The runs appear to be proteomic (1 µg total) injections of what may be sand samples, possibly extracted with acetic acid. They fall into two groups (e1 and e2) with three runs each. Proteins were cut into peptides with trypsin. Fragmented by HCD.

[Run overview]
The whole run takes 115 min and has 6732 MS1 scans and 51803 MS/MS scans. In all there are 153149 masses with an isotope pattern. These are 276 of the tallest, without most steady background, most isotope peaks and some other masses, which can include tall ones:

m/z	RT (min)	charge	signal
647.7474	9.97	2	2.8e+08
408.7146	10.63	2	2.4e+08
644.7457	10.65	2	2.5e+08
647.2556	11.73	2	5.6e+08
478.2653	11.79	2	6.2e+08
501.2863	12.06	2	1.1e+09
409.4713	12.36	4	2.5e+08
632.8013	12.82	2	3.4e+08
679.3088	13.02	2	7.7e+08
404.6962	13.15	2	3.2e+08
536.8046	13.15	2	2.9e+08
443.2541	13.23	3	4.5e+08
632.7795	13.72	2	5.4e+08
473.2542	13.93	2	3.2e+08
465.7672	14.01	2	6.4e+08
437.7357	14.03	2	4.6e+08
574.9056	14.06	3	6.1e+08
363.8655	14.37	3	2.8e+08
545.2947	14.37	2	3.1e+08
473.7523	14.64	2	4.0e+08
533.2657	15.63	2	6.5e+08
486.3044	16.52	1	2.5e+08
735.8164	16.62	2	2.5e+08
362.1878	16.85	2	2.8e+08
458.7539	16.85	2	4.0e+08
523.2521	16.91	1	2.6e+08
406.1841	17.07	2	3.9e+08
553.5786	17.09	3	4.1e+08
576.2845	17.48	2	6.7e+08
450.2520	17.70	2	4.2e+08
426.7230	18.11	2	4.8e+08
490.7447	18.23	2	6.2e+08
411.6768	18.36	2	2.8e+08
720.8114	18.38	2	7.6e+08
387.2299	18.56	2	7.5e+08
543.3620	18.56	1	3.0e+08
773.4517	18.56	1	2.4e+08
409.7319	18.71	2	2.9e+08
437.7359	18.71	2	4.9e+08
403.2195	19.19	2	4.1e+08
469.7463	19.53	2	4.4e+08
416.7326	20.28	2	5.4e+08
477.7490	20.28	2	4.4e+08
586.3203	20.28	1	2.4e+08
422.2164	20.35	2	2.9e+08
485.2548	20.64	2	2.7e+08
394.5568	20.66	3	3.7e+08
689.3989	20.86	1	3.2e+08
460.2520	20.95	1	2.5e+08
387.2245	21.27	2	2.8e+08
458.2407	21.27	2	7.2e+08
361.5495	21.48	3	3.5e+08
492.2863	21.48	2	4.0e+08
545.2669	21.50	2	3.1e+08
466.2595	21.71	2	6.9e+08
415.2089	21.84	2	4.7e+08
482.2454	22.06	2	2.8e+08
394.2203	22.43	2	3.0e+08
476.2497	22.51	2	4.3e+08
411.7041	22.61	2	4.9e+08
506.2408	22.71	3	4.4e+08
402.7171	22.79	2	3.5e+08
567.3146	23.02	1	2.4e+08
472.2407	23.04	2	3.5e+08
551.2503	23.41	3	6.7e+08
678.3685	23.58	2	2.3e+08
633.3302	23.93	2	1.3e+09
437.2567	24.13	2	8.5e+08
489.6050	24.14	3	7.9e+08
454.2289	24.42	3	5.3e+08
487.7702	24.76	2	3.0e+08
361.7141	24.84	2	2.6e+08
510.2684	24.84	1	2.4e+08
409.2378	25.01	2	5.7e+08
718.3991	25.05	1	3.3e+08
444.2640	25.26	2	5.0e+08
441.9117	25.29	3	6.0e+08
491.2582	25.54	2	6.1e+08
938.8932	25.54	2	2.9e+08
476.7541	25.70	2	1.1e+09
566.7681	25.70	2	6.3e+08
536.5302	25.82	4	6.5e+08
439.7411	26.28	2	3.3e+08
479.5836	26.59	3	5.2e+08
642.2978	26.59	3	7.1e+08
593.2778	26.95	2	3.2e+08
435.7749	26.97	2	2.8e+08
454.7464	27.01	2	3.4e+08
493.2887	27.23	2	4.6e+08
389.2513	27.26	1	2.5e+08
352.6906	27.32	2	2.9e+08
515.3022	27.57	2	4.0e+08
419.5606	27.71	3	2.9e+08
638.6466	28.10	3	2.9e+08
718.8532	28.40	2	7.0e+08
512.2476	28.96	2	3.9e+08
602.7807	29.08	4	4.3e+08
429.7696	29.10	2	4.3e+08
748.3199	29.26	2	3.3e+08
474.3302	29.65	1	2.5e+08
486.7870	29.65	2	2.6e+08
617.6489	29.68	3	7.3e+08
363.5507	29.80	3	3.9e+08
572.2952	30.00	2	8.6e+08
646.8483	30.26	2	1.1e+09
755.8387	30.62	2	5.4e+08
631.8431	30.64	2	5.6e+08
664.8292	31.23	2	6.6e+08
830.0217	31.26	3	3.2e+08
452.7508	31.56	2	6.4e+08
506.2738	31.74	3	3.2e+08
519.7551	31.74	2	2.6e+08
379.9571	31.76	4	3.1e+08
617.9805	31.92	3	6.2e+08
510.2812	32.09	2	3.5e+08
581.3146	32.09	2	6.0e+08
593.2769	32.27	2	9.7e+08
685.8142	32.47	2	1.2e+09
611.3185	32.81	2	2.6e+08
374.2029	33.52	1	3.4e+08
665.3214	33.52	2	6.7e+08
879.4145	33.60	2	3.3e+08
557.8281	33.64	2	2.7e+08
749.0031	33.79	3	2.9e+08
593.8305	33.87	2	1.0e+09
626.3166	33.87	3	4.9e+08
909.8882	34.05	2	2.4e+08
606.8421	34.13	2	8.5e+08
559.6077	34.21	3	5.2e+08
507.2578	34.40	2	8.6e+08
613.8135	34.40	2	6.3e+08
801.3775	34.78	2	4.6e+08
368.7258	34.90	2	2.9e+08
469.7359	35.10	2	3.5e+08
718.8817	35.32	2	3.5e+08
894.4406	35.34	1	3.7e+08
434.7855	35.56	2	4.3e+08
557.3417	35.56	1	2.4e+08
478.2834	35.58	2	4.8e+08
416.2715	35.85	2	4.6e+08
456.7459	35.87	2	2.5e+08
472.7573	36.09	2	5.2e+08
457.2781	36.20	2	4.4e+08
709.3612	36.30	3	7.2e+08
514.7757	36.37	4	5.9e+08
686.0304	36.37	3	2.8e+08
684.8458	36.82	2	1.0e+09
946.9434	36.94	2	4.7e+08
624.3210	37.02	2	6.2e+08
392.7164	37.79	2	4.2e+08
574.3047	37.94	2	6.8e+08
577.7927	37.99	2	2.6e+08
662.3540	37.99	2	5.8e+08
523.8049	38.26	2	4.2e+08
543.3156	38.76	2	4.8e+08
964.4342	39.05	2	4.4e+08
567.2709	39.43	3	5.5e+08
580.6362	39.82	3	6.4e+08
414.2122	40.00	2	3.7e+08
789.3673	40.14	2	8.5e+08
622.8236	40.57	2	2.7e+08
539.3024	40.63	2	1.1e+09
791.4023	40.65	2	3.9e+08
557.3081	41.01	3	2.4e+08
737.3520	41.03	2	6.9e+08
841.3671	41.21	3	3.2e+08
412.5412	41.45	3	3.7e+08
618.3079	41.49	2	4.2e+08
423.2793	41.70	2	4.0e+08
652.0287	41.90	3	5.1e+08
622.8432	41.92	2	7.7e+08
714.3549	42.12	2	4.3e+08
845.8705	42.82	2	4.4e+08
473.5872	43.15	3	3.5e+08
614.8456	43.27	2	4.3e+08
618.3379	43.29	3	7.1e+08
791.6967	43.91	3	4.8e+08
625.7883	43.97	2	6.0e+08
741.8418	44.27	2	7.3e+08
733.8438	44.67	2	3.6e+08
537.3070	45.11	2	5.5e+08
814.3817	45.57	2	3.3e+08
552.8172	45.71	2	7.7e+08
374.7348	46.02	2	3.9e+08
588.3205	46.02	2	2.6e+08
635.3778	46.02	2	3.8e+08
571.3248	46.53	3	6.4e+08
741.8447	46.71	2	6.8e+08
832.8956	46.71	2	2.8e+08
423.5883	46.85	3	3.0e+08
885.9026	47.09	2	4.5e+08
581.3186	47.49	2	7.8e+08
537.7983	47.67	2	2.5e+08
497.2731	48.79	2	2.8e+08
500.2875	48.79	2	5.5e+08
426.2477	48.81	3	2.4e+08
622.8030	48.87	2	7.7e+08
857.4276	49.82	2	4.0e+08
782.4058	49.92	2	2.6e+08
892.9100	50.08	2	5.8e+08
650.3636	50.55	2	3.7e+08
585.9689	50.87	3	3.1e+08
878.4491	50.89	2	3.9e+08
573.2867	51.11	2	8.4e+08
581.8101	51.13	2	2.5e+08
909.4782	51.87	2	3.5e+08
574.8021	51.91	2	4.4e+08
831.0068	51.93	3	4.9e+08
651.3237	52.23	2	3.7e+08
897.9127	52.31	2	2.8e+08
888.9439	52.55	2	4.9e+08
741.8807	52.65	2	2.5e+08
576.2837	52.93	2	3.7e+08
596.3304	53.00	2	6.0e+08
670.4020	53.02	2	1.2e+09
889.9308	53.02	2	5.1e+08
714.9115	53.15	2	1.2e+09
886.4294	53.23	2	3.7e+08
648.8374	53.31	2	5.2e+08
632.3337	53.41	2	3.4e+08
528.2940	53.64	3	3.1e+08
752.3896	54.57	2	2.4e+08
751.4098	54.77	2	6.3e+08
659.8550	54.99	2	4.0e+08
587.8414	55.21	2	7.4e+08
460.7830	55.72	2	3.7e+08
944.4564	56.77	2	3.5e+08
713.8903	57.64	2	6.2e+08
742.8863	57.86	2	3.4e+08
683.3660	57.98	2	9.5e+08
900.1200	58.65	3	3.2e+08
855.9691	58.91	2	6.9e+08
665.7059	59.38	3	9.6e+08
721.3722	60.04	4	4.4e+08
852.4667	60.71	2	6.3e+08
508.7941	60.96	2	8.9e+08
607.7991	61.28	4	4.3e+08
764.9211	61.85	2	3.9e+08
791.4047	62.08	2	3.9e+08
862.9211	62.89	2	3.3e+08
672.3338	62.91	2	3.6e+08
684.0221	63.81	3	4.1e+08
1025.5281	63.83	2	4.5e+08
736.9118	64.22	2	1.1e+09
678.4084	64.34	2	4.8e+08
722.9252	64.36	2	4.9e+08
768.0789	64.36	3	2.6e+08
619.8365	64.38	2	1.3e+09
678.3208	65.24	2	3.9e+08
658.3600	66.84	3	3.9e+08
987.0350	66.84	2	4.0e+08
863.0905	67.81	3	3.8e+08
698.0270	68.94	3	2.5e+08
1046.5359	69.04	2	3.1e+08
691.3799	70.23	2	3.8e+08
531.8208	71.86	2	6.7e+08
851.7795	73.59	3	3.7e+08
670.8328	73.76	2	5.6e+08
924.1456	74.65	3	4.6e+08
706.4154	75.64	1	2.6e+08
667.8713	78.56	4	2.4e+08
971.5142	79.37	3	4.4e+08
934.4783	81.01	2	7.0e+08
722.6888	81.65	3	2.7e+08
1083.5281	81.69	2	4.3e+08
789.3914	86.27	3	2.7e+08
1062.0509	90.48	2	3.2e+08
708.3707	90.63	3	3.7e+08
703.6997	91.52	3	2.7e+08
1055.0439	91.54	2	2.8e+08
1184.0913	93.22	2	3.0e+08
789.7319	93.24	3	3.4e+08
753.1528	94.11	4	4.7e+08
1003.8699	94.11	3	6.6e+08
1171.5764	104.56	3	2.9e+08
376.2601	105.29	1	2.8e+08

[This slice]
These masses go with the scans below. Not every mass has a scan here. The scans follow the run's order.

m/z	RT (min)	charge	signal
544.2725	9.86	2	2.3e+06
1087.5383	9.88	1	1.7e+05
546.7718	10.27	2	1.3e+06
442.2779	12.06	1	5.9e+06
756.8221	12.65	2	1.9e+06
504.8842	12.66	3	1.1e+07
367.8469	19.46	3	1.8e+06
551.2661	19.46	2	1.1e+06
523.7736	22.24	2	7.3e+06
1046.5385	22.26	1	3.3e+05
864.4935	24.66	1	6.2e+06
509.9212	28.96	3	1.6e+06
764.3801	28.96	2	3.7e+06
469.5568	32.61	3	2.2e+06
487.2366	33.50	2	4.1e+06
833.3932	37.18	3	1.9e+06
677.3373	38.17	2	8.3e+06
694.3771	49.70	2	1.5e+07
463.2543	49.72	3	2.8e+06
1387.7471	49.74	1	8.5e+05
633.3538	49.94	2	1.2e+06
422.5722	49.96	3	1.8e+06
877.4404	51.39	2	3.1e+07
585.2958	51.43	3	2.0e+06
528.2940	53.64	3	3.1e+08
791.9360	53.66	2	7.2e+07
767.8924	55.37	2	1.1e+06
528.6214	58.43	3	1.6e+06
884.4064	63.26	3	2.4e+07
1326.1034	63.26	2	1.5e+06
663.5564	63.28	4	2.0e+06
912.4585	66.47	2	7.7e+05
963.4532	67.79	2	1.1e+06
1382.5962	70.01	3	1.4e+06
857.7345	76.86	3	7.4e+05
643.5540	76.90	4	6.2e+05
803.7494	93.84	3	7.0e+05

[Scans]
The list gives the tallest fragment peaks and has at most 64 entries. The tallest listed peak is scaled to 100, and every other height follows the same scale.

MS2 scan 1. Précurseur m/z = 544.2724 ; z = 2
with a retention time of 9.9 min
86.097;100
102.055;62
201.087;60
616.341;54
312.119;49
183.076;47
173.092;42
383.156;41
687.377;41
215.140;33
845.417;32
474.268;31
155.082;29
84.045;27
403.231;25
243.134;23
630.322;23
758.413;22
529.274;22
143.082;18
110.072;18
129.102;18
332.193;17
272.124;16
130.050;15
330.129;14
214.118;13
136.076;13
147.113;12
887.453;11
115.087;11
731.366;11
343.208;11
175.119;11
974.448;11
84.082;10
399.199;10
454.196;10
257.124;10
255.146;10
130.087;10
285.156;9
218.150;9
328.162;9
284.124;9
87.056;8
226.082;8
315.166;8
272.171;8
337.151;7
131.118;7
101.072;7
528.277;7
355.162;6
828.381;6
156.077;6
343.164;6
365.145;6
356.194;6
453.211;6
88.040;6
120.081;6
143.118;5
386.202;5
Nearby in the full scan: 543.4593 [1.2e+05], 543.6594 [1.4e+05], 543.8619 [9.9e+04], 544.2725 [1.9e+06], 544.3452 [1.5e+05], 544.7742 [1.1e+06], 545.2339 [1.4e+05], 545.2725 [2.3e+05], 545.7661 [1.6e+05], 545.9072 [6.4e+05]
What it could be:
1. EAEAAAAAANAK | 99%
Matched peaks: a1 102.055, b2 201.087, y7 616.341, b3-18 312.119, b2-18 183.076, a2 173.092, b4-18 383.156, y8 687.377, y5 474.268, E-18 immonium 84.045, y4 403.231, y9 758.413, int(AA) 143.082, y1-18 129.102, y3 332.193, int(AEA) 272.124, b3 330.129, int(AAA) 214.118, y1 147.113, y10 887.453, int(AA-28) 115.087, K-17 immonium 84.082, b5-18 454.196, int(AAN) 257.124, y1-17 130.087, int(AAAA) 285.156, y2 218.150, int(AAAN) 328.162, N immonium 87.056, y3-17 315.166, y6-17 528.277, int(AEAA) 343.164, y4-17 386.202

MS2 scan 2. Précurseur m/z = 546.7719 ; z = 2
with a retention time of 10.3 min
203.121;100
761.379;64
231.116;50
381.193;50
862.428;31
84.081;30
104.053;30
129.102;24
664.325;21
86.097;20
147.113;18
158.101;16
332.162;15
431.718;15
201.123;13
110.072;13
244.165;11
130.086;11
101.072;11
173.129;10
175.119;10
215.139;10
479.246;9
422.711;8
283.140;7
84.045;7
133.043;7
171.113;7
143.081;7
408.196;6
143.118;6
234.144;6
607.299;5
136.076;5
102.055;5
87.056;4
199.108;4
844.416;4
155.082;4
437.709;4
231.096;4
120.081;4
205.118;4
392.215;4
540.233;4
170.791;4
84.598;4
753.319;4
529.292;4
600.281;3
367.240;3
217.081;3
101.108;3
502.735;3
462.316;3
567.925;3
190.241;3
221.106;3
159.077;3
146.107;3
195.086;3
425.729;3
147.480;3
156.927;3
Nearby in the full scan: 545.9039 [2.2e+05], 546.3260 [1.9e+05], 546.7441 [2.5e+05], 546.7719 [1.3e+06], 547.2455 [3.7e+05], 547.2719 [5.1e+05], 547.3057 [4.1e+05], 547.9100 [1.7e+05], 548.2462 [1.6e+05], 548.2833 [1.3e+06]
What it could be:
1. MVTPGQSSASK | 99%
Matched peaks: a2 203.121, y8 761.379, b2 231.116, y8^2 381.193, y9 862.428, K-17 immonium 84.081, M immonium 104.053, y1-18 129.102, y7 664.325, y1 147.113, b3 332.162, y9^2 431.718, int(VT) 201.123, y1-17 130.086, Q immonium 101.072, int(VT-28) 173.129, y5 479.246, y9-18^2 422.711, int(PGQ) 283.140, Q-17 immonium 84.045, int(TP-28) 171.113, y2 234.144, y6 607.299, int(TP) 199.108, y9-18 844.416, int(PG) 155.082, y4 392.215, K immonium 101.108, int(SA) 159.077

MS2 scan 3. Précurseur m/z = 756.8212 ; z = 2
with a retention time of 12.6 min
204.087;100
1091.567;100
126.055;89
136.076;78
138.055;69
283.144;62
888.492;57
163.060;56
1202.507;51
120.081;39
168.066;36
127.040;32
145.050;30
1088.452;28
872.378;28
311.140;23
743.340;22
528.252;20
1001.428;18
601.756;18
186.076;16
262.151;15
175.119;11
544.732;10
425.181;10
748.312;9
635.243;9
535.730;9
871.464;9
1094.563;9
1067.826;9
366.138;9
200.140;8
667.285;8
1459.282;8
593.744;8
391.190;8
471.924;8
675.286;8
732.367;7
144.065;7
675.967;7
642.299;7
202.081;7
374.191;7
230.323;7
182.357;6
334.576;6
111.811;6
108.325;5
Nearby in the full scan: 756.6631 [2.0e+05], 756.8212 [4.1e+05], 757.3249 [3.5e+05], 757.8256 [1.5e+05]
What it could be:
1. YFNSEETNHESR | 99%
Matched peaks: Y immonium 136.076, a2 283.144, y10 1202.507, F immonium 120.081, y9 1088.452, y7 872.378, b2 311.140, y6 743.340, y4 528.252, y8 1001.428, y10^2 601.756, y2 262.151, y1 175.119, y9^2 544.732, b3 425.181, prec-17^2 748.312, y9-18^2 535.730, y3 391.190, y11^2 675.286, y5 642.299

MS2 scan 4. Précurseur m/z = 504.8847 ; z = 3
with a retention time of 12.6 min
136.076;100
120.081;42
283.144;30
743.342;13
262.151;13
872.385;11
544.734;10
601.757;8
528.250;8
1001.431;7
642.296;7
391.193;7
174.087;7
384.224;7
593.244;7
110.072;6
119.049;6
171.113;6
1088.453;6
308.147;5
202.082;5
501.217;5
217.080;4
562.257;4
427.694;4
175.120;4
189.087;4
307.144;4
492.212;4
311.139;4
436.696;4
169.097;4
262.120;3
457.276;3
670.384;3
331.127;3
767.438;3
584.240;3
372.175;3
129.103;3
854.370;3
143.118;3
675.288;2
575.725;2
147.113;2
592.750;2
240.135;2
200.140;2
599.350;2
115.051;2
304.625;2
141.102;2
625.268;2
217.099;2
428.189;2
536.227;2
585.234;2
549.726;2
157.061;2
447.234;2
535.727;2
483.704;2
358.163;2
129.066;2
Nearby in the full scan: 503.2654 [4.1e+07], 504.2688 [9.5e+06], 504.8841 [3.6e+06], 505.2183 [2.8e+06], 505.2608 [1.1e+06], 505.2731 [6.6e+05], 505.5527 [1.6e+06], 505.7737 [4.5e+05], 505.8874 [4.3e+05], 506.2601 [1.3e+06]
The same neutral mass as scan 3, in a different charge state and at about the same time. Recurring here: that scan's y5, y6, y7, y8, y9, y9^2, y10^2 and y11^2.
What it could be:
1. YFNSEETNHESR | 99%
Matched peaks: Y immonium 136.076, F immonium 120.081, a2 283.144, y6 743.342, y2 262.151, y7 872.385, y9^2 544.734, y10^2 601.757, y4 528.250, y8 1001.431, y5 642.296, y3 391.193, int(NS-28) 174.087, y10-17^2 593.244, H immonium 110.072, y9 1088.453, int(NS) 202.082, y8^2 501.217, int(SE) 217.080, y7-18^2 427.694, y1 175.120, int(SE-28) 189.087, y8-18^2 492.212, b2 311.139, y7^2 436.696, int(FN) 262.120, int(NSE) 331.127, y6^2 372.175, y7-18 854.370, y11^2 675.288, y10-18^2 592.750, y5-17 625.268, y9-18^2 isotope 536.227, y9-18^2 535.727

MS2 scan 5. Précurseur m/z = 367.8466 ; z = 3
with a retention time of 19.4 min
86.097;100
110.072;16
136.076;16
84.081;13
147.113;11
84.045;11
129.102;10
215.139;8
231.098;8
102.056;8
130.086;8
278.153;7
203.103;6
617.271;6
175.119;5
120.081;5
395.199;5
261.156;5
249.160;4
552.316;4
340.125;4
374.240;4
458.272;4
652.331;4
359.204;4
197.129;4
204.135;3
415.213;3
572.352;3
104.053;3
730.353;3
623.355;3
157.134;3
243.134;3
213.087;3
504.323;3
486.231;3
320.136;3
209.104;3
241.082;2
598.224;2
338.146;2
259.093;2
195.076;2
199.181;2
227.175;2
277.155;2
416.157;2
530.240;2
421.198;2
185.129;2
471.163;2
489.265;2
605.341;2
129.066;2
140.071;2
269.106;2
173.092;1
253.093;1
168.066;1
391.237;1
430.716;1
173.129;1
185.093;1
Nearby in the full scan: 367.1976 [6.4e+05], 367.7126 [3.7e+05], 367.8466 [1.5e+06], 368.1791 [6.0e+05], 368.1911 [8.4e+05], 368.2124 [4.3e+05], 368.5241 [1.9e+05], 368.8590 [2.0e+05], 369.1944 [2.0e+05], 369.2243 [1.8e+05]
What it could be:
1. IEELSDHMK | 99%
Matched peaks: L/I immonium 86.097, H immonium 110.072, K-17 immonium 84.081, y1 147.113, E-18 immonium 84.045, y1-18 129.102, a2 215.139, int(EE-28) 231.098, E immonium 102.056, y1-17 130.086, y2 278.153, y5 617.271, int(SDH) 340.125, y3 415.213, M immonium 104.053, y6 730.353, b2 243.134, int(EE-18) 241.082, int(EE) 259.093, y4 530.240, y7-18^2 421.198, int(SDHM) 471.163, int(HM) 269.106, int(DH) 253.093
Looks chimeric with: IEAHYDIGGK/3 at m/z 368.19, with y2 204.135, y3 261.156, y4 374.240, y5 489.265, y6 652.331

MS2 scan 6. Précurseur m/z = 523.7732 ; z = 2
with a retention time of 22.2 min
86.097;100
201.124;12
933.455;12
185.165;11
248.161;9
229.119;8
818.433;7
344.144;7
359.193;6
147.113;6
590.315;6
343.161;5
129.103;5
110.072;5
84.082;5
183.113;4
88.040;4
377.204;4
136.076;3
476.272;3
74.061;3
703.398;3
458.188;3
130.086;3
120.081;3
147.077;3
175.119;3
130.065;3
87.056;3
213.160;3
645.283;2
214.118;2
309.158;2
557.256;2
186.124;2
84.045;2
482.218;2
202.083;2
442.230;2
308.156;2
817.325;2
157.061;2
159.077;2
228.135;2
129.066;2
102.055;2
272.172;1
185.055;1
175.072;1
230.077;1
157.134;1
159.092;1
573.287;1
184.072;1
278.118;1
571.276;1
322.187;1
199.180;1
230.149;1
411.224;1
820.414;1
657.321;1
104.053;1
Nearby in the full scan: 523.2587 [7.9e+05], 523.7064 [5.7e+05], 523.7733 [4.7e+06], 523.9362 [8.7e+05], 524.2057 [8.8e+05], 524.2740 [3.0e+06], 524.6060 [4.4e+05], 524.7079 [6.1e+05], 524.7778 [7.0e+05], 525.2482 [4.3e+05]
What it could be:
1. IDDINVETK | 99%
Matched peaks: L/I immonium 86.097, a2 201.124, y8 933.455, y2 248.161, b2 229.119, y7 818.433, b3 344.144, y3-18 359.193, y1 147.113, y5 590.315, int(DIN) 343.161, y1-18 129.103, K-17 immonium 84.082, D immonium 88.040, y3 377.204, y4 476.272, T immonium 74.061, y6 703.398, int(DDIN) 458.188, y1-17 130.086, N immonium 87.056, int(NV) 214.118, int(NV-28) 186.124, E-18 immonium 84.045, int(DINV) 442.230, int(IN) 228.135, E immonium 102.055, y5-17 573.287, b5 571.276, y2-18 230.149

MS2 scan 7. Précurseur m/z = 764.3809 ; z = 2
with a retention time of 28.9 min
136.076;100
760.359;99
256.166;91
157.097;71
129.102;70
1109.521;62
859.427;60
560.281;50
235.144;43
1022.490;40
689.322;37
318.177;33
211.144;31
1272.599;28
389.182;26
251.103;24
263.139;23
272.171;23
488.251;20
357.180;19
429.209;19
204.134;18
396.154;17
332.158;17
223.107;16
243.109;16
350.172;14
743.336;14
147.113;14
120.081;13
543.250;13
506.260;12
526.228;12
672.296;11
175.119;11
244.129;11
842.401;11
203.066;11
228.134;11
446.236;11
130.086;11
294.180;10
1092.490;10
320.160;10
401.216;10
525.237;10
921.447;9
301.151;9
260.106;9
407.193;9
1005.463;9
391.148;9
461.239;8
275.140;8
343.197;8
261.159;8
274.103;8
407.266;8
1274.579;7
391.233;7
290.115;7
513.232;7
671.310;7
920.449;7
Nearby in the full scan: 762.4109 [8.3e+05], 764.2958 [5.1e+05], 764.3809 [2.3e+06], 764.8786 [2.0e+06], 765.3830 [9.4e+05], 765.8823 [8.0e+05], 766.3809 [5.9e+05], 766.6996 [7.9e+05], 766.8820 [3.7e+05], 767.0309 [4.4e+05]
What it could be:
1. GVVYSYVAENQNGK | 99%
Matched peaks: Y immonium 136.076, y7 760.359, b3 256.166, b2 157.097, a2 129.102, y10 1109.521, y8 859.427, y5 560.281, int(VY-28) 235.144, y9 1022.490, y6 689.322, y3 318.177, int(YS) 251.103, int(VY) 263.139, b5-18 488.251, y4-17 429.209, y2 204.134, int(VYS-18) 332.158, int(YS-28) 223.107, int(NQ) 243.109, int(VYS) 350.172, y7-17 743.336, y1 147.113, y5-17 543.250, b5 506.260, y6-17 672.296, y8-17 842.401, y4 446.236, y1-17 130.086, y10-17 1092.490, b4-18 401.216, y3-17 301.151, y9-17 1005.463, int(VYSY) 513.232, y6-18 671.310

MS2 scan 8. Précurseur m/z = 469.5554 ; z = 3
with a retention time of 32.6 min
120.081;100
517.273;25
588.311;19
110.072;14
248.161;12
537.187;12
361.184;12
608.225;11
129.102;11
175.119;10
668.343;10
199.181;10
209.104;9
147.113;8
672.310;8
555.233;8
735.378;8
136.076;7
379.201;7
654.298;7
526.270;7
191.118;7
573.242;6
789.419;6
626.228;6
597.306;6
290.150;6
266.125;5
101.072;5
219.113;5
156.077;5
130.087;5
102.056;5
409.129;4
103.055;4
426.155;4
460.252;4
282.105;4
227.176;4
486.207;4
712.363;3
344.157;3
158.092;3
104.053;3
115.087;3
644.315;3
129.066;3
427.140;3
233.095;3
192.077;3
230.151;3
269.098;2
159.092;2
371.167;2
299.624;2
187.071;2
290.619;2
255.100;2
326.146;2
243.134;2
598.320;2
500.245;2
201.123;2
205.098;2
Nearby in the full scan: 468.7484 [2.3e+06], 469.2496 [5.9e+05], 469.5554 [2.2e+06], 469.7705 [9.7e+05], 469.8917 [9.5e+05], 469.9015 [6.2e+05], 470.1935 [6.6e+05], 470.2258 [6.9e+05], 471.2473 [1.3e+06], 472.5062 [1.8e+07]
What it could be:
1. EC(+57.02)HQAIAAFMTK | 90%
Matched peaks: F immonium 120.081, H immonium 110.072, y2 248.161, b4-18 537.187, b5-18 608.225, y1-18 129.102, y6 668.343, y1 147.113, y3 379.201, y4 526.270, int(AF-28) 191.118, y5 597.306, y5-18^2 290.150, int(HQ) 266.125, Q immonium 101.072, int(AF) 219.113, y1-17 130.087, a1 102.056, b3-18 409.129, int(C(+57.02)HQ) 426.155, M immonium 104.053, b3 427.140, int(MT) 233.095, y2-18 230.151, b4-18^2 269.098, int(MT-28) 205.098

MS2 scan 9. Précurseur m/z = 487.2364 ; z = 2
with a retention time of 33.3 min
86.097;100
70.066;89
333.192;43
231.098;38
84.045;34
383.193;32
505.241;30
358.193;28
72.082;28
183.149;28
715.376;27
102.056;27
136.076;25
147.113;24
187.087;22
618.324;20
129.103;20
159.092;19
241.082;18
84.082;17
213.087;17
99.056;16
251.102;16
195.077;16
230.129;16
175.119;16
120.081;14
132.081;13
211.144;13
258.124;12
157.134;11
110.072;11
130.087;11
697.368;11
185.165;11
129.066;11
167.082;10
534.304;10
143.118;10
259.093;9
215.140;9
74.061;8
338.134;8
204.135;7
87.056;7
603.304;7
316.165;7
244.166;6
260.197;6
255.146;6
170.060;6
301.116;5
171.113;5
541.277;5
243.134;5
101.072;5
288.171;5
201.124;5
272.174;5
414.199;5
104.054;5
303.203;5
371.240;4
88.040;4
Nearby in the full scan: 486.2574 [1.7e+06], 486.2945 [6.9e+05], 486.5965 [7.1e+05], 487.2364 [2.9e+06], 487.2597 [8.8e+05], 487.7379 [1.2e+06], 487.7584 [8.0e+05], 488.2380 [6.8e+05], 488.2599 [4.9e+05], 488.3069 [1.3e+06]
What it could be:
1. EEPLGDWK | 99%
Matched peaks: L/I immonium 86.097, P immonium 70.066, y2 333.192, a2 231.098, E-18 immonium 84.045, int(PLGD) 383.193, y4 505.241, y6^2 358.193, int(PL-28) 183.149, y6 715.376, a1 102.056, y1 147.113, y5 618.324, y1-18 129.103, W immonium 159.092, b2-18 241.082, K-17 immonium 84.082, int(PL) 211.144, y1-17 130.087, y6-18 697.368, int(LG-28) 143.118, b2 259.093, b3-18 338.134, y2-17 316.165, int(LG) 171.113, y7-17^2 414.199, D immonium 88.040

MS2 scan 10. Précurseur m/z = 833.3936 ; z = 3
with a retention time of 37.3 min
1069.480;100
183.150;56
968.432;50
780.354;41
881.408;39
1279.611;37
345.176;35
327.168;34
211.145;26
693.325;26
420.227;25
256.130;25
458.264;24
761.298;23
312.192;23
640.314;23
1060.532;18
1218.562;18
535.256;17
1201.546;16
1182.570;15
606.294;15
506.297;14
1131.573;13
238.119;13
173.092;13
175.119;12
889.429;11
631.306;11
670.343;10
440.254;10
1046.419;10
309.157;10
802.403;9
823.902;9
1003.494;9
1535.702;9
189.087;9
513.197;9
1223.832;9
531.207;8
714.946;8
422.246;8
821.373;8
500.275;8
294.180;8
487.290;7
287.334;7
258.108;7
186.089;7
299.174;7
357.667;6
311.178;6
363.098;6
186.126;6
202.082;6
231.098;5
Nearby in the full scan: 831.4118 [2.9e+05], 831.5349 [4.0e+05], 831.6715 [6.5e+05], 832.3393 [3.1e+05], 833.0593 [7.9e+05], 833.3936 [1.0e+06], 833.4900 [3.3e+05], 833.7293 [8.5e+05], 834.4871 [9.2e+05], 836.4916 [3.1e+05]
What it could be:
1. ATTAITENSEAEPITSTSSADC(+57.02)LK picked at isotope +1 | 99%
Matched peaks: y10 1069.480, int(PI-28) 183.150, y9 968.432, y7 780.354, y8 881.408, y12 1279.611, b4 345.176, b4-18 327.168, int(PI) 211.145, y6 693.325, y3 420.227, b3-18 256.130, b5 458.264, int(PIT) 312.192, y12^2 640.314, b12 1218.562, y4 535.256, y11 1182.570, y5 606.294, b2 173.092, b9 889.429, y12-18^2 631.306, b7-18 670.343, b5-18 440.254, b8 802.403, int(TS) 189.087, int(PITST) 500.275, int(PIT-18) 294.180, int(NS) 202.082, int(TE) 231.098

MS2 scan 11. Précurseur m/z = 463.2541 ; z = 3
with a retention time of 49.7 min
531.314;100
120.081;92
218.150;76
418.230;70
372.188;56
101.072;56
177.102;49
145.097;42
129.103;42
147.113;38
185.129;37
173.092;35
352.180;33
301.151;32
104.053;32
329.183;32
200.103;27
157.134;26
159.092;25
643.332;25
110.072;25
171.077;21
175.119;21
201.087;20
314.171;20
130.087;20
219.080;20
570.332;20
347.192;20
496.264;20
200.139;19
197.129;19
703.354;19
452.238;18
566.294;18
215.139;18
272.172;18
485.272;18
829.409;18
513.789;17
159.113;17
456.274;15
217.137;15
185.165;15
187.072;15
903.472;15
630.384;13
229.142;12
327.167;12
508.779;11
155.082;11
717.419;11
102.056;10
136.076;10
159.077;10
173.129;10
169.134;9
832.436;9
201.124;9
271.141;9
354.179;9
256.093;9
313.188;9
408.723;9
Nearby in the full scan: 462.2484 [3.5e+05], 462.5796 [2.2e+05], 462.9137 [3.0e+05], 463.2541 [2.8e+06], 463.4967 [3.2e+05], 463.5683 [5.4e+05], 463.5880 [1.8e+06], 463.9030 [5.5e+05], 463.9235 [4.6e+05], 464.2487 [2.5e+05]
What it could be:
1. TAQAIADSVLAEAK | 99%
Matched peaks: y5 531.314, y2 218.150, y4 418.230, b4 372.188, Q immonium 101.072, a2 145.097, y1-18 129.103, y1 147.113, int(AI) 185.129, b2 173.092, b3 301.151, y3-18 329.183, int(AQ) 200.103, int(AI-28) 157.134, int(AE) 201.087, int(LAE) 314.171, y1-17 130.087, y3 347.192, y2-18 200.139, b5 485.272, int(AD) 187.072, y9 903.472, y6 630.384, b2-18 155.082, y7 717.419, E immonium 102.056, int(AD-28) 159.077, y8 832.436, y2-17 201.124, int(AQA) 271.141, b4-18 354.179, int(QAI) 313.188

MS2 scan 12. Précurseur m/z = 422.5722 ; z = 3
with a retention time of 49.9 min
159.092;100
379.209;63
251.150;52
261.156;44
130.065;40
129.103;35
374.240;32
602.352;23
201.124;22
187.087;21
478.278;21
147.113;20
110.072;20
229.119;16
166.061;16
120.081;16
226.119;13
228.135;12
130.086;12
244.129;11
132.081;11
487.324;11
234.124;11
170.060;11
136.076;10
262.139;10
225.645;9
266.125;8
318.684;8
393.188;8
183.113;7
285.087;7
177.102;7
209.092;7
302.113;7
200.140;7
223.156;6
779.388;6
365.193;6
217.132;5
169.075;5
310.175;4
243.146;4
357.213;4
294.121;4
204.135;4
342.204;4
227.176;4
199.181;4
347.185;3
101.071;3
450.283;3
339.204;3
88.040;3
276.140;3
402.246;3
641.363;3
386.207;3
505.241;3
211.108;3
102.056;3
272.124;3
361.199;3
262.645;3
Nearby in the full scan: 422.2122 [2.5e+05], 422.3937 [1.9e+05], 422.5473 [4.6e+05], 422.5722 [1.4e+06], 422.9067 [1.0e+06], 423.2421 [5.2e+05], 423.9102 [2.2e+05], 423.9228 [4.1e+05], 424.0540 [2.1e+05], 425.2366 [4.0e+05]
What it could be:
1. IHQVWDILNK | 99%
Matched peaks: W immonium 159.092, b3 379.209, b2 251.150, y2 261.156, y1-18 129.103, y3 374.240, y5 602.352, int(DI-28) 201.124, b4 478.278, y1 147.113, H immonium 110.072, int(DI) 229.119, int(QV) 228.135, y1-17 130.086, y2-17 244.129, y4 487.324, int(HQ) 266.125, int(WD) 302.113, int(QV-28) 200.140, a2 223.156, b6 779.388, int(HQV) 365.193, y2-18 243.146, y3-17 357.213, int(DIL) 342.204, int(IL) 227.176, int(IL-28) 199.181, Q immonium 101.071, a4 450.283, D immonium 88.040, y6-17^2 386.207, b3-18 361.199

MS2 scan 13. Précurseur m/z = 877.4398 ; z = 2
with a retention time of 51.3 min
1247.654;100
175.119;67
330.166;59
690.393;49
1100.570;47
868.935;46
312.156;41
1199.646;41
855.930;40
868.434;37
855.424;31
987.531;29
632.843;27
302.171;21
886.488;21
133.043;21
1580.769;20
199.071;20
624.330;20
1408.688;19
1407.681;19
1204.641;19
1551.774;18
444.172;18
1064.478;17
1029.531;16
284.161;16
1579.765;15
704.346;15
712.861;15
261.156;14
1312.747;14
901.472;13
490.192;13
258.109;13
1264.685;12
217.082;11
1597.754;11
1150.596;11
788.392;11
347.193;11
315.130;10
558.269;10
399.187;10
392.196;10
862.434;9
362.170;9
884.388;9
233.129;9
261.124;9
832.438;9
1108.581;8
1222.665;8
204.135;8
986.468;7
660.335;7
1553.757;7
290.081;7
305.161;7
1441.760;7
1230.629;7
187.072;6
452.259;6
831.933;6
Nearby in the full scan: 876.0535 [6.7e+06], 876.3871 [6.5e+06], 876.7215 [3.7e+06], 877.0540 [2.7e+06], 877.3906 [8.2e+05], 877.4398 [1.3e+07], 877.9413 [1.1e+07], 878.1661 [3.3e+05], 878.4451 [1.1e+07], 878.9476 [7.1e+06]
What it could be:
1. (+42.01)-SSLC(+57.02)PYTGRPTGLFR | 90%
Matched peaks: y11-17 1247.654, y1 175.119, b3 330.166, y6 690.393, prec-17^2 868.935, b3-18 312.156, prec-18^2 868.434, y9-17 987.531, y11^2 632.843, a3 302.171, y8-17 886.488, C(cam) immonium 133.043, b14 isotope 1580.769, b2-18 199.071, y11-17^2 624.330, y12-17 isotope 1408.688, y12-17 1407.681, b9 1064.478, b14 1579.765, y12-17^2 704.346, y12^2 712.861, b4 490.192, y11 1264.685, b2 217.082, y10-17 1150.596, int(PYT) 362.170, int(PY-28) 233.129, int(PY) 261.124, y2-17 305.161, y8^2 452.259

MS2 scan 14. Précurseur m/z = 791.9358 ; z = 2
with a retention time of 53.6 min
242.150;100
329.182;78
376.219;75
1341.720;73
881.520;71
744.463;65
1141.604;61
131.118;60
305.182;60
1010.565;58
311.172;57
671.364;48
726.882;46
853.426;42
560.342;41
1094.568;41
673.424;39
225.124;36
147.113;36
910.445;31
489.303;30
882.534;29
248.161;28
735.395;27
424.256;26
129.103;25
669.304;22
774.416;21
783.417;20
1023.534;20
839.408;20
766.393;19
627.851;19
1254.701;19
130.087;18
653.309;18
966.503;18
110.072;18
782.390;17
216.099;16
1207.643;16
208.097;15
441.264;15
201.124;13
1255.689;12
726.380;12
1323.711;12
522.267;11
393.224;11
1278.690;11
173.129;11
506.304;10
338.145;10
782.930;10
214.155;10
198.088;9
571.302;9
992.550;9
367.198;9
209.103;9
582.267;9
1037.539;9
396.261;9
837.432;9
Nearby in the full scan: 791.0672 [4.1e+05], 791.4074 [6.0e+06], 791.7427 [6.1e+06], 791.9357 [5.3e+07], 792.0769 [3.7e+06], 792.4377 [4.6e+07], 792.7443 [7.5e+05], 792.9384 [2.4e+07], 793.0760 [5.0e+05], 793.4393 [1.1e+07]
What it could be:
1. IQSLMEHALAIAGTK | 99%
Matched peaks: b2 242.150, b3 329.182, y4 376.219, y13 1341.720, y9 881.520, y8 744.463, y11 1141.604, y3 305.182, y10 1010.565, b3-18 311.172, y13^2 671.364, y14-17^2 726.882, y6 560.342, b10 1094.568, y7 673.424, b2-17 225.124, y1 147.113, b8 910.445, y5 489.303, y2 248.161, y14^2 735.395, b4-18 424.256, y1-18 129.103, prec-17^2 783.417, b9 1023.534, b7 839.408, y12^2 627.851, y1-17 130.087, H immonium 110.072, int(QS) 216.099, b11 1207.643, y9^2 441.264, int(SL) 201.124, y13-18 1323.711, int(HALA) 393.224, b12 1278.690, int(SL-28) 173.129, int(EHA) 338.145, prec-18^2 782.930, a2 214.155, int(QS-18) 198.088, y11^2 571.302, y10-18 992.550, int(HA) 209.103

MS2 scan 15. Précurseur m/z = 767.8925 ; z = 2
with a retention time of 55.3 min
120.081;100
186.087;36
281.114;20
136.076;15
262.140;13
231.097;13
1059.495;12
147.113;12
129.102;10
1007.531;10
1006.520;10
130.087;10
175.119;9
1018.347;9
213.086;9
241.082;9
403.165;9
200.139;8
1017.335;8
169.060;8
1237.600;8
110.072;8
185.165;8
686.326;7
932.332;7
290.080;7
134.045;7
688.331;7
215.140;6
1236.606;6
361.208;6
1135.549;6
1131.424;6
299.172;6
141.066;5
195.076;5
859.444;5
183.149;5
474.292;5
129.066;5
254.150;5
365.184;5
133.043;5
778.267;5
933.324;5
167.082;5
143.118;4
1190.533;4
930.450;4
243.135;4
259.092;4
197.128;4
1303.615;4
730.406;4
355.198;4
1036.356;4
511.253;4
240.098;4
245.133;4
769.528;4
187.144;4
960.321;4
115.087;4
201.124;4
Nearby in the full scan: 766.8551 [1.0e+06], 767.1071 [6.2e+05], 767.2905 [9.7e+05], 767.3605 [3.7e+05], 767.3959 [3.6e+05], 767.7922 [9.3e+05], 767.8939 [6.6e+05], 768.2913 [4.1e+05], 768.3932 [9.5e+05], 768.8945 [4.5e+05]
What it could be:
1. ANLTEFEQQLVDK | 99%
Matched peaks: F immonium 120.081, b2 186.087, y2 262.140, int(TE) 231.097, y1 147.113, y1-18 129.102, y8 isotope 1007.531, y8 1006.520, y1-17 130.087, int(TE-18) 213.086, b2-17 169.060, y10 isotope 1237.600, int(LT) 215.140, y10 1236.606, y3 361.208, b3 299.172, y7 859.444, y4 474.292, int(LT-18) 197.128, y6 730.406, b5-18 511.253, int(LT-28) 187.144

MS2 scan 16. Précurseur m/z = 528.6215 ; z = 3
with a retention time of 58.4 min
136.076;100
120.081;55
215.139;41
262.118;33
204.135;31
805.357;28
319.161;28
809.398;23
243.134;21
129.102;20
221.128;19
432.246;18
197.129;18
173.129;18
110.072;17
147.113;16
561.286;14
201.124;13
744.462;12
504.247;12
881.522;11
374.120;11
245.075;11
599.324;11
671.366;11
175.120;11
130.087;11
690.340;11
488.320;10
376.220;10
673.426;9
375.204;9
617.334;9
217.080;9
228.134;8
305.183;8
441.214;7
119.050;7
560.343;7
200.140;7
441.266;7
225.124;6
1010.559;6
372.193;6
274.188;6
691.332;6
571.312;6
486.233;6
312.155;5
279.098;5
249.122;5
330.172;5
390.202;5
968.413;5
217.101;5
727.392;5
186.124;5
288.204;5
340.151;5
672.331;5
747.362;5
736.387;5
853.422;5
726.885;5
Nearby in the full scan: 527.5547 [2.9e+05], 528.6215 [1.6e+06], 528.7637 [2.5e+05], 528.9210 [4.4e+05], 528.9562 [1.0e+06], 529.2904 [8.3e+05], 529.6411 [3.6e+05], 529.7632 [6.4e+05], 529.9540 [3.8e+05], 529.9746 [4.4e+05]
Relative to scan 14, the neutral mass is about 0.99 Da heavier. Recurring here: scan 14's y6, y7, y8, y9, y9^2, y10, y11^2 and y13^2. Moved by the same mass: that scan's b2 to 243.134.
What it could be:
1. IQ(+0.98)SLMEHALAIAGTK | 95%
Matched peaks: a2 215.139, b2 243.134, y1-18 129.102, H immonium 110.072, y1 147.113, y8 744.462, b9-17^2 504.247, y9 881.522, y13^2 671.366, y1-17 130.087, y4 376.220, y7 673.426, y3 305.183, y6 560.343, y9^2 441.266, b2-18 225.124, y10 1010.559, y11^2 571.312, b3-18 312.155, y14-18^2 isotope 727.392, y14-18^2 726.885

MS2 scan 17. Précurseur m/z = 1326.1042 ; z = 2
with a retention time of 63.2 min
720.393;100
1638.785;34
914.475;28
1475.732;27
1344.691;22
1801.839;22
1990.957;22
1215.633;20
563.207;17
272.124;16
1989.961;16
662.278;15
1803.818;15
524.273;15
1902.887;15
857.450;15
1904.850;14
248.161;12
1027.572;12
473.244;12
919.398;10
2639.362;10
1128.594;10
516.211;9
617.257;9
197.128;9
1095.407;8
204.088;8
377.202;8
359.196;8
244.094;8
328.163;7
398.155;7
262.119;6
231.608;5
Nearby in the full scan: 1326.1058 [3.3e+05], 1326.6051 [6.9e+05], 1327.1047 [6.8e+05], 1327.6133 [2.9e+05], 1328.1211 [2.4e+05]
What it could be:
1. VGDFNESTYYMESTLGHPVFETK | 99%
Matched peaks: y6 720.393, y14 1638.785, y8 914.475, y13 1475.732, y12 1344.691, y15 1801.839, y17 isotope 1990.957, y11 1215.633, b3 272.124, y17 1989.961, b6 662.278, y4 524.273, y16 1902.887, y7 857.450, y2 248.161, y9 1027.572, y10 1128.594, b5-17 516.211, int(PV) 197.128, y3 377.202, y3-18 359.196, int(NE) 244.094, int(FN) 262.119

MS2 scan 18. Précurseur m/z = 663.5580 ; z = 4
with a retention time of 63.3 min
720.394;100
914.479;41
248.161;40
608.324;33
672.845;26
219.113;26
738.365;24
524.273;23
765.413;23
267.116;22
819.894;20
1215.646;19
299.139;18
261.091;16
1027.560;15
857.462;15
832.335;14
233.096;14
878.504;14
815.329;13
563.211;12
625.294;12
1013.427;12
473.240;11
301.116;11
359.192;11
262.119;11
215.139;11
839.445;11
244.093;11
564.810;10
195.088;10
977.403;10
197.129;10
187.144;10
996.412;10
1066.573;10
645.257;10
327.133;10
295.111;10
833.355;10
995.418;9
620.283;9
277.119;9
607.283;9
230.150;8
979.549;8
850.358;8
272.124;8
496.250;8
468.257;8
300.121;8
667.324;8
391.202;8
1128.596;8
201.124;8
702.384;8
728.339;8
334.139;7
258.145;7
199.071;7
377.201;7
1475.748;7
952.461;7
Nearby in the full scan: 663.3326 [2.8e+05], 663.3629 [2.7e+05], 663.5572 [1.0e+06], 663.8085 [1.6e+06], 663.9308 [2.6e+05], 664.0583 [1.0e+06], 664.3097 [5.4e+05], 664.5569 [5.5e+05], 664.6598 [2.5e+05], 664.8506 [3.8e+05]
The same neutral mass as scan 17, in a different charge state and at about the same time. Shared peaks include scan 17's y4, y6, y7, y8, y9, y10, y11 and y13.
What it could be:
1. VGDFNESTYYMESTLGHPVFETK | 99%
Matched peaks: y6 720.394, y8 914.479, y2 248.161, y11^2 608.324, y12^2 672.845, y13^2 738.365, y4 524.273, int(YM-28) 267.116, y14^2 819.894, y11 1215.646, int(YY-28) 299.139, int(ME) 261.091, y9 1027.560, y7 857.462, b8-18 832.335, int(ME-28) 233.096, b9 1013.427, int(PVFE) 473.240, y3-18 359.192, int(FN) 262.119, int(TL) 215.139, y7-18 839.445, int(NE) 244.093, y10^2 564.810, int(GH) 195.088, int(PV) 197.129, int(TL-28) 187.144, b9-17 996.412, b6-17 645.257, int(YY) 327.133, int(YM) 295.111, b9-18 995.418, int(FE) 277.119, y2-18 230.150, b8 850.358, b3 272.124, y10 1128.596, y6-18 702.384, y3 377.201, y13 1475.748

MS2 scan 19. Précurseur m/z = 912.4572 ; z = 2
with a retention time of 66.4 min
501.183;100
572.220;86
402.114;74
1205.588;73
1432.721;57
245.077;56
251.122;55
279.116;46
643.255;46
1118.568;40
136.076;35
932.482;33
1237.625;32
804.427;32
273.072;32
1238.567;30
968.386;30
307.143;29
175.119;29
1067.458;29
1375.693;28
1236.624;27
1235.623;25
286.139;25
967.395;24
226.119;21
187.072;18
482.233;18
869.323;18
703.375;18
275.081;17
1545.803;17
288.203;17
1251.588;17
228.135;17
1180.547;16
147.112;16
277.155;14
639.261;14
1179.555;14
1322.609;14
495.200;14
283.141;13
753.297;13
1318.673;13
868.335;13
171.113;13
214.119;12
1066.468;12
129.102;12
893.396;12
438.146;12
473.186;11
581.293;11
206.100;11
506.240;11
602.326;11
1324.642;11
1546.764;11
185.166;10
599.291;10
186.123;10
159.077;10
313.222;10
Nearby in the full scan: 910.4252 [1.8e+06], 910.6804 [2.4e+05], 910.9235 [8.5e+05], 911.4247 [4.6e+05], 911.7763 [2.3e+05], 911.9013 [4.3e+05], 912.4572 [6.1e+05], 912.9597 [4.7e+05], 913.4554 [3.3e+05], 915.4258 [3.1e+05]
What it could be:
1. MFIGGLSWQTTQEGLR | 80%
2. MFIGGLSWQTTAENLR | 10%
Matched peaks (top candidate): y10 1205.588, y13 1432.721, a2 251.122, b2 279.116, y9 1118.568, y8 932.482, y7 804.427, y1 175.119, y12 1375.693, y6 703.375, y14 1545.803, y2 288.203, int(IGG) 228.135, y11 1318.673, b5 506.240, y5 602.326

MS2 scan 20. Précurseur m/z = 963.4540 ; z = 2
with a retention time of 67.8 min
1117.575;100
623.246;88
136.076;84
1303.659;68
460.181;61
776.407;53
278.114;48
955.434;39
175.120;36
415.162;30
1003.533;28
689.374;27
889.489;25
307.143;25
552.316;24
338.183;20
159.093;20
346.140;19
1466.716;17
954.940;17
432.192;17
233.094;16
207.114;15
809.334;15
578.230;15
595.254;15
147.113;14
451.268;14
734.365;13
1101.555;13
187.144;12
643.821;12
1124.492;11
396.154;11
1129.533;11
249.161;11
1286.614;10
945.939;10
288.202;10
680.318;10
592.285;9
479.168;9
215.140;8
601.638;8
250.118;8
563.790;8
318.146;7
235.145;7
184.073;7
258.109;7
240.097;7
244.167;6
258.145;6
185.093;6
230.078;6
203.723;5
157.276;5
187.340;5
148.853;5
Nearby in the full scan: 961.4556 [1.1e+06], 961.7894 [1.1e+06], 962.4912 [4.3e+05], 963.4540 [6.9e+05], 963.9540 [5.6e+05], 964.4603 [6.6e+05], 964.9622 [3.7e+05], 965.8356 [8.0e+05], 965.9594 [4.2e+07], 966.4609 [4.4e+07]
What it could be:
1. (-17.03)-QAYNYWNNLSHTLYR | 99%
Matched peaks: y9 1117.575, b5 623.246, Y immonium 136.076, y10 1303.659, b4 460.181, y6 776.407, int(YN) 278.114, y1 175.120, y8 1003.533, y5 689.374, y7 889.489, y4 552.316, y2 338.183, W immonium 159.093, b3 346.140, y11 1466.716, prec-17^2 954.940, a4 432.192, b6 809.334, a5 595.254, y3 451.268, int(TL-28) 187.144, y10-17^2 643.821, int(TL) 215.140, int(YN-28) 250.118, a3 318.146

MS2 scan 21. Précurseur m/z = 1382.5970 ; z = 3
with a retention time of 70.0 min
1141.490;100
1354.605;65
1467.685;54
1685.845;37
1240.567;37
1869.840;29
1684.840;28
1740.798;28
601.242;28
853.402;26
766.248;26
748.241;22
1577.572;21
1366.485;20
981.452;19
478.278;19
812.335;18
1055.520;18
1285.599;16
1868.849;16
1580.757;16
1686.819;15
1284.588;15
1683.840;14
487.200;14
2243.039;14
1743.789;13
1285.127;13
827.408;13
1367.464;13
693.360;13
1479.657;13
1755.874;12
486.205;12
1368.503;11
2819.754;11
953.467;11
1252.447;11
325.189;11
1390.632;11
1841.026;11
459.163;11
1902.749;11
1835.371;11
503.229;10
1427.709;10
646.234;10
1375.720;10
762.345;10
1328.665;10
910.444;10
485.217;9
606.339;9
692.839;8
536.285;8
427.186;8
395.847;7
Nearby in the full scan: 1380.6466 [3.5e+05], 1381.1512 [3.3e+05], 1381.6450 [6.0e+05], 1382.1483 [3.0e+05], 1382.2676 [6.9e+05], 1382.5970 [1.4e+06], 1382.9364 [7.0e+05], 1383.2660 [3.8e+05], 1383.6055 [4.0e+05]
What it could be:
1. SC(+57.02)GTAC(+57.02)EPTC(+57.02)QNPNPQ(+0.98)VC(+57.02)TLQC(+57.02)ILNVC(+57.02)QC(+57.02)SQGFVR picked at isotope +1 | 55%
2. SC(+57.02)GTAC(+57.02)EPTC(+57.02)QNPNPQVC(+57.02)TLQC(+57.02)ILNVC(+57.02)QC(+57.02)SQGFVR picked at isotope +2 | 15%
3. SC(+57.02)GTAC(+57.02)EPTC(+57.02)QNPN(+0.98)PQVC(+57.02)TLQC(+57.02)ILNVC(+57.02)QC(+57.02)SQGFVR picked at isotope +1 | 10%
4. SC(+57.02)GTAC(+57.02)EPTC(+57.02)QN(+0.98)PNPQVC(+57.02)TLQC(+57.02)ILNVC(+57.02)QC(+57.02)SQGFVR picked at isotope +1 | 5%
Matched peaks (top candidate): y9 1141.490, y11 1354.605, y12 1467.685, y10 1240.567, y15 isotope 1869.840, y14 1740.798, int(PTC(+57.02)QN) 601.242, y7 853.402, b7 766.248, b7-18 748.241, b14 1577.572, b12 1366.485, y8 981.452, y4 478.278, y15 1868.849, y13 1580.757, y21^2 1284.588, int(PTC(+57.02)Q) 487.200, y18 2243.039, y6 693.360, int(PQ(+0.98)VC(+57.02)) 486.205, b11 1252.447, b5-18 459.163, b17 1902.749, int(C(+57.02)TLQ) 503.229, y5 606.339

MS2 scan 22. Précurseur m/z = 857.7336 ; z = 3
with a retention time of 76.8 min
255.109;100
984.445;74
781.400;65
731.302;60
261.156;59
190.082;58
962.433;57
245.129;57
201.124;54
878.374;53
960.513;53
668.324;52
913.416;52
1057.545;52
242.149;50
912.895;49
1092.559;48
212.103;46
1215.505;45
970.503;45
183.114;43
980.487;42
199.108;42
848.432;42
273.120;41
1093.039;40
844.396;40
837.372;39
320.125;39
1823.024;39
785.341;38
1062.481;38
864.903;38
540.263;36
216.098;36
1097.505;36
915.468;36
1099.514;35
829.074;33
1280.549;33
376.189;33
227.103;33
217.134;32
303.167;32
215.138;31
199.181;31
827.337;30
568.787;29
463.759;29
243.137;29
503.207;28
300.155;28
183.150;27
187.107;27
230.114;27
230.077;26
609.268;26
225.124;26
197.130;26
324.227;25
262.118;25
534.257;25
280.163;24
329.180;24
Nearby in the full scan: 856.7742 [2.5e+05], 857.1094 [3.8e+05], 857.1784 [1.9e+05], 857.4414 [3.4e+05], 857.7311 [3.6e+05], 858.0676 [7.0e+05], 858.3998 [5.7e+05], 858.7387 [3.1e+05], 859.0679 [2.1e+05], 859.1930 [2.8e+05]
What it could be:
1. NPFEENIQLSDADIFNFEADNK picked at isotope +1 | 90%
Matched peaks: y8 984.445, b6 731.302, y2 261.156, b2 212.103, b7 844.396, y7 837.372, y9-18^2 540.263, y3 376.189

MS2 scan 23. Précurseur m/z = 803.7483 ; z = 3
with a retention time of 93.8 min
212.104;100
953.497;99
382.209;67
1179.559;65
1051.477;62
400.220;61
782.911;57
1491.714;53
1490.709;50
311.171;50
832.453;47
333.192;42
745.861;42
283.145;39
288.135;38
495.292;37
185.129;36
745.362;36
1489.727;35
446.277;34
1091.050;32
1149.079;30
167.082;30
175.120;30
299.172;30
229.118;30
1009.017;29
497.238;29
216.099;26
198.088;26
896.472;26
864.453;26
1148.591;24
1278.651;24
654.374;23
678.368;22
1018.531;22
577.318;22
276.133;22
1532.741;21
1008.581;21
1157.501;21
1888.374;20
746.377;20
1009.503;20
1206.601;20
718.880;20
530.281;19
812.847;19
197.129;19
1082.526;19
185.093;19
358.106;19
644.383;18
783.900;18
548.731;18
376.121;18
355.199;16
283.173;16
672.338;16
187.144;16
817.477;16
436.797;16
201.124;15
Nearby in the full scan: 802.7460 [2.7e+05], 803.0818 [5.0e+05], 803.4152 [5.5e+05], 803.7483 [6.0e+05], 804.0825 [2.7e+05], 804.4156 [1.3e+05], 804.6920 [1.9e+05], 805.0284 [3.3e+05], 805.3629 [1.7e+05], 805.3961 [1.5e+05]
What it could be:
1. IDFQNQVQTLMEELEFLRR | 90%
Matched peaks: y15^2 953.497, y12^2 782.911, y13^2 832.453, y17^2 1091.050, y1 175.120, b2 229.118, y16-17^2 1009.017, y14^2 896.472, y11^2 718.880, a2 201.124

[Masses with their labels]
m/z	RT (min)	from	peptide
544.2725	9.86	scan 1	EAEAAAAAANAK
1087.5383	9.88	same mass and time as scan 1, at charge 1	EAEAAAAAANAK
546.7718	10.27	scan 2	MVTPGQSSASK
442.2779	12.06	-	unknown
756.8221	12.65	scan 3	YFNSEETNHESR
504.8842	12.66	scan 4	YFNSEETNHESR
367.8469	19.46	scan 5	IEELSDHMK
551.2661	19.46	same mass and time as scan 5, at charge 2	IEELSDHMK
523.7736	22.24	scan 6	IDDINVETK
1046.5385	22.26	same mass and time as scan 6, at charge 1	IDDINVETK
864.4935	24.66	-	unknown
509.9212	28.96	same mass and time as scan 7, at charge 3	GVVYSYVAENQNGK
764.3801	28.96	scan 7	GVVYSYVAENQNGK
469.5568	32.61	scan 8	EC(+57.02)HQAIAAFMTK
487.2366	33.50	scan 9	EEPLGDWK
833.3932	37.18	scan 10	ATTAITENSEAEPITSTSSADC(+57.02)LK picked at isotope +1
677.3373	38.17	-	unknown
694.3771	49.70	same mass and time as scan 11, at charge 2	TAQAIADSVLAEAK
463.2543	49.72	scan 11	TAQAIADSVLAEAK
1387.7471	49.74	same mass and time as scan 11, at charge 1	TAQAIADSVLAEAK
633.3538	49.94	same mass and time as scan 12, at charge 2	IHQVWDILNK
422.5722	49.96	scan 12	IHQVWDILNK
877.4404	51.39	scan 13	(+42.01)-SSLC(+57.02)PYTGRPTGLFR
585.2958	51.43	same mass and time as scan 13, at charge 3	(+42.01)-SSLC(+57.02)PYTGRPTGLFR
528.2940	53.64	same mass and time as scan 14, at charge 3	IQSLMEHALAIAGTK
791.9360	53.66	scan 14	IQSLMEHALAIAGTK
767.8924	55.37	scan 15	ANLTEFEQQLVDK
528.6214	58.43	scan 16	IQ(+0.98)SLMEHALAIAGTK
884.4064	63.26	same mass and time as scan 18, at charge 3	VGDFNESTYYMESTLGHPVFETK
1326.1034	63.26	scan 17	VGDFNESTYYMESTLGHPVFETK
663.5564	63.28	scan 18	VGDFNESTYYMESTLGHPVFETK
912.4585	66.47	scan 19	MFIGGLSWQTTQEGLR (uncertain)
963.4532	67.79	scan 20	(-17.03)-QAYNYWNNLSHTLYR
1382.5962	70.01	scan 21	SC(+57.02)GTAC(+57.02)EPTC(+57.02)QNPNPQ(+0.98)VC(+57.02)TLQC(+57.02)ILNVC(+57.02)QC(+57.02)SQGFVR picked at isotope +1 (uncertain)
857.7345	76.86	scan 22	NPFEENIQLSDADIFNFEADNK picked at isotope +1
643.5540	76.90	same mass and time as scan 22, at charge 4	NPFEENIQLSDADIFNFEADNK picked at isotope +1
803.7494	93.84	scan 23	IDFQNQVQTLMEELEFLRR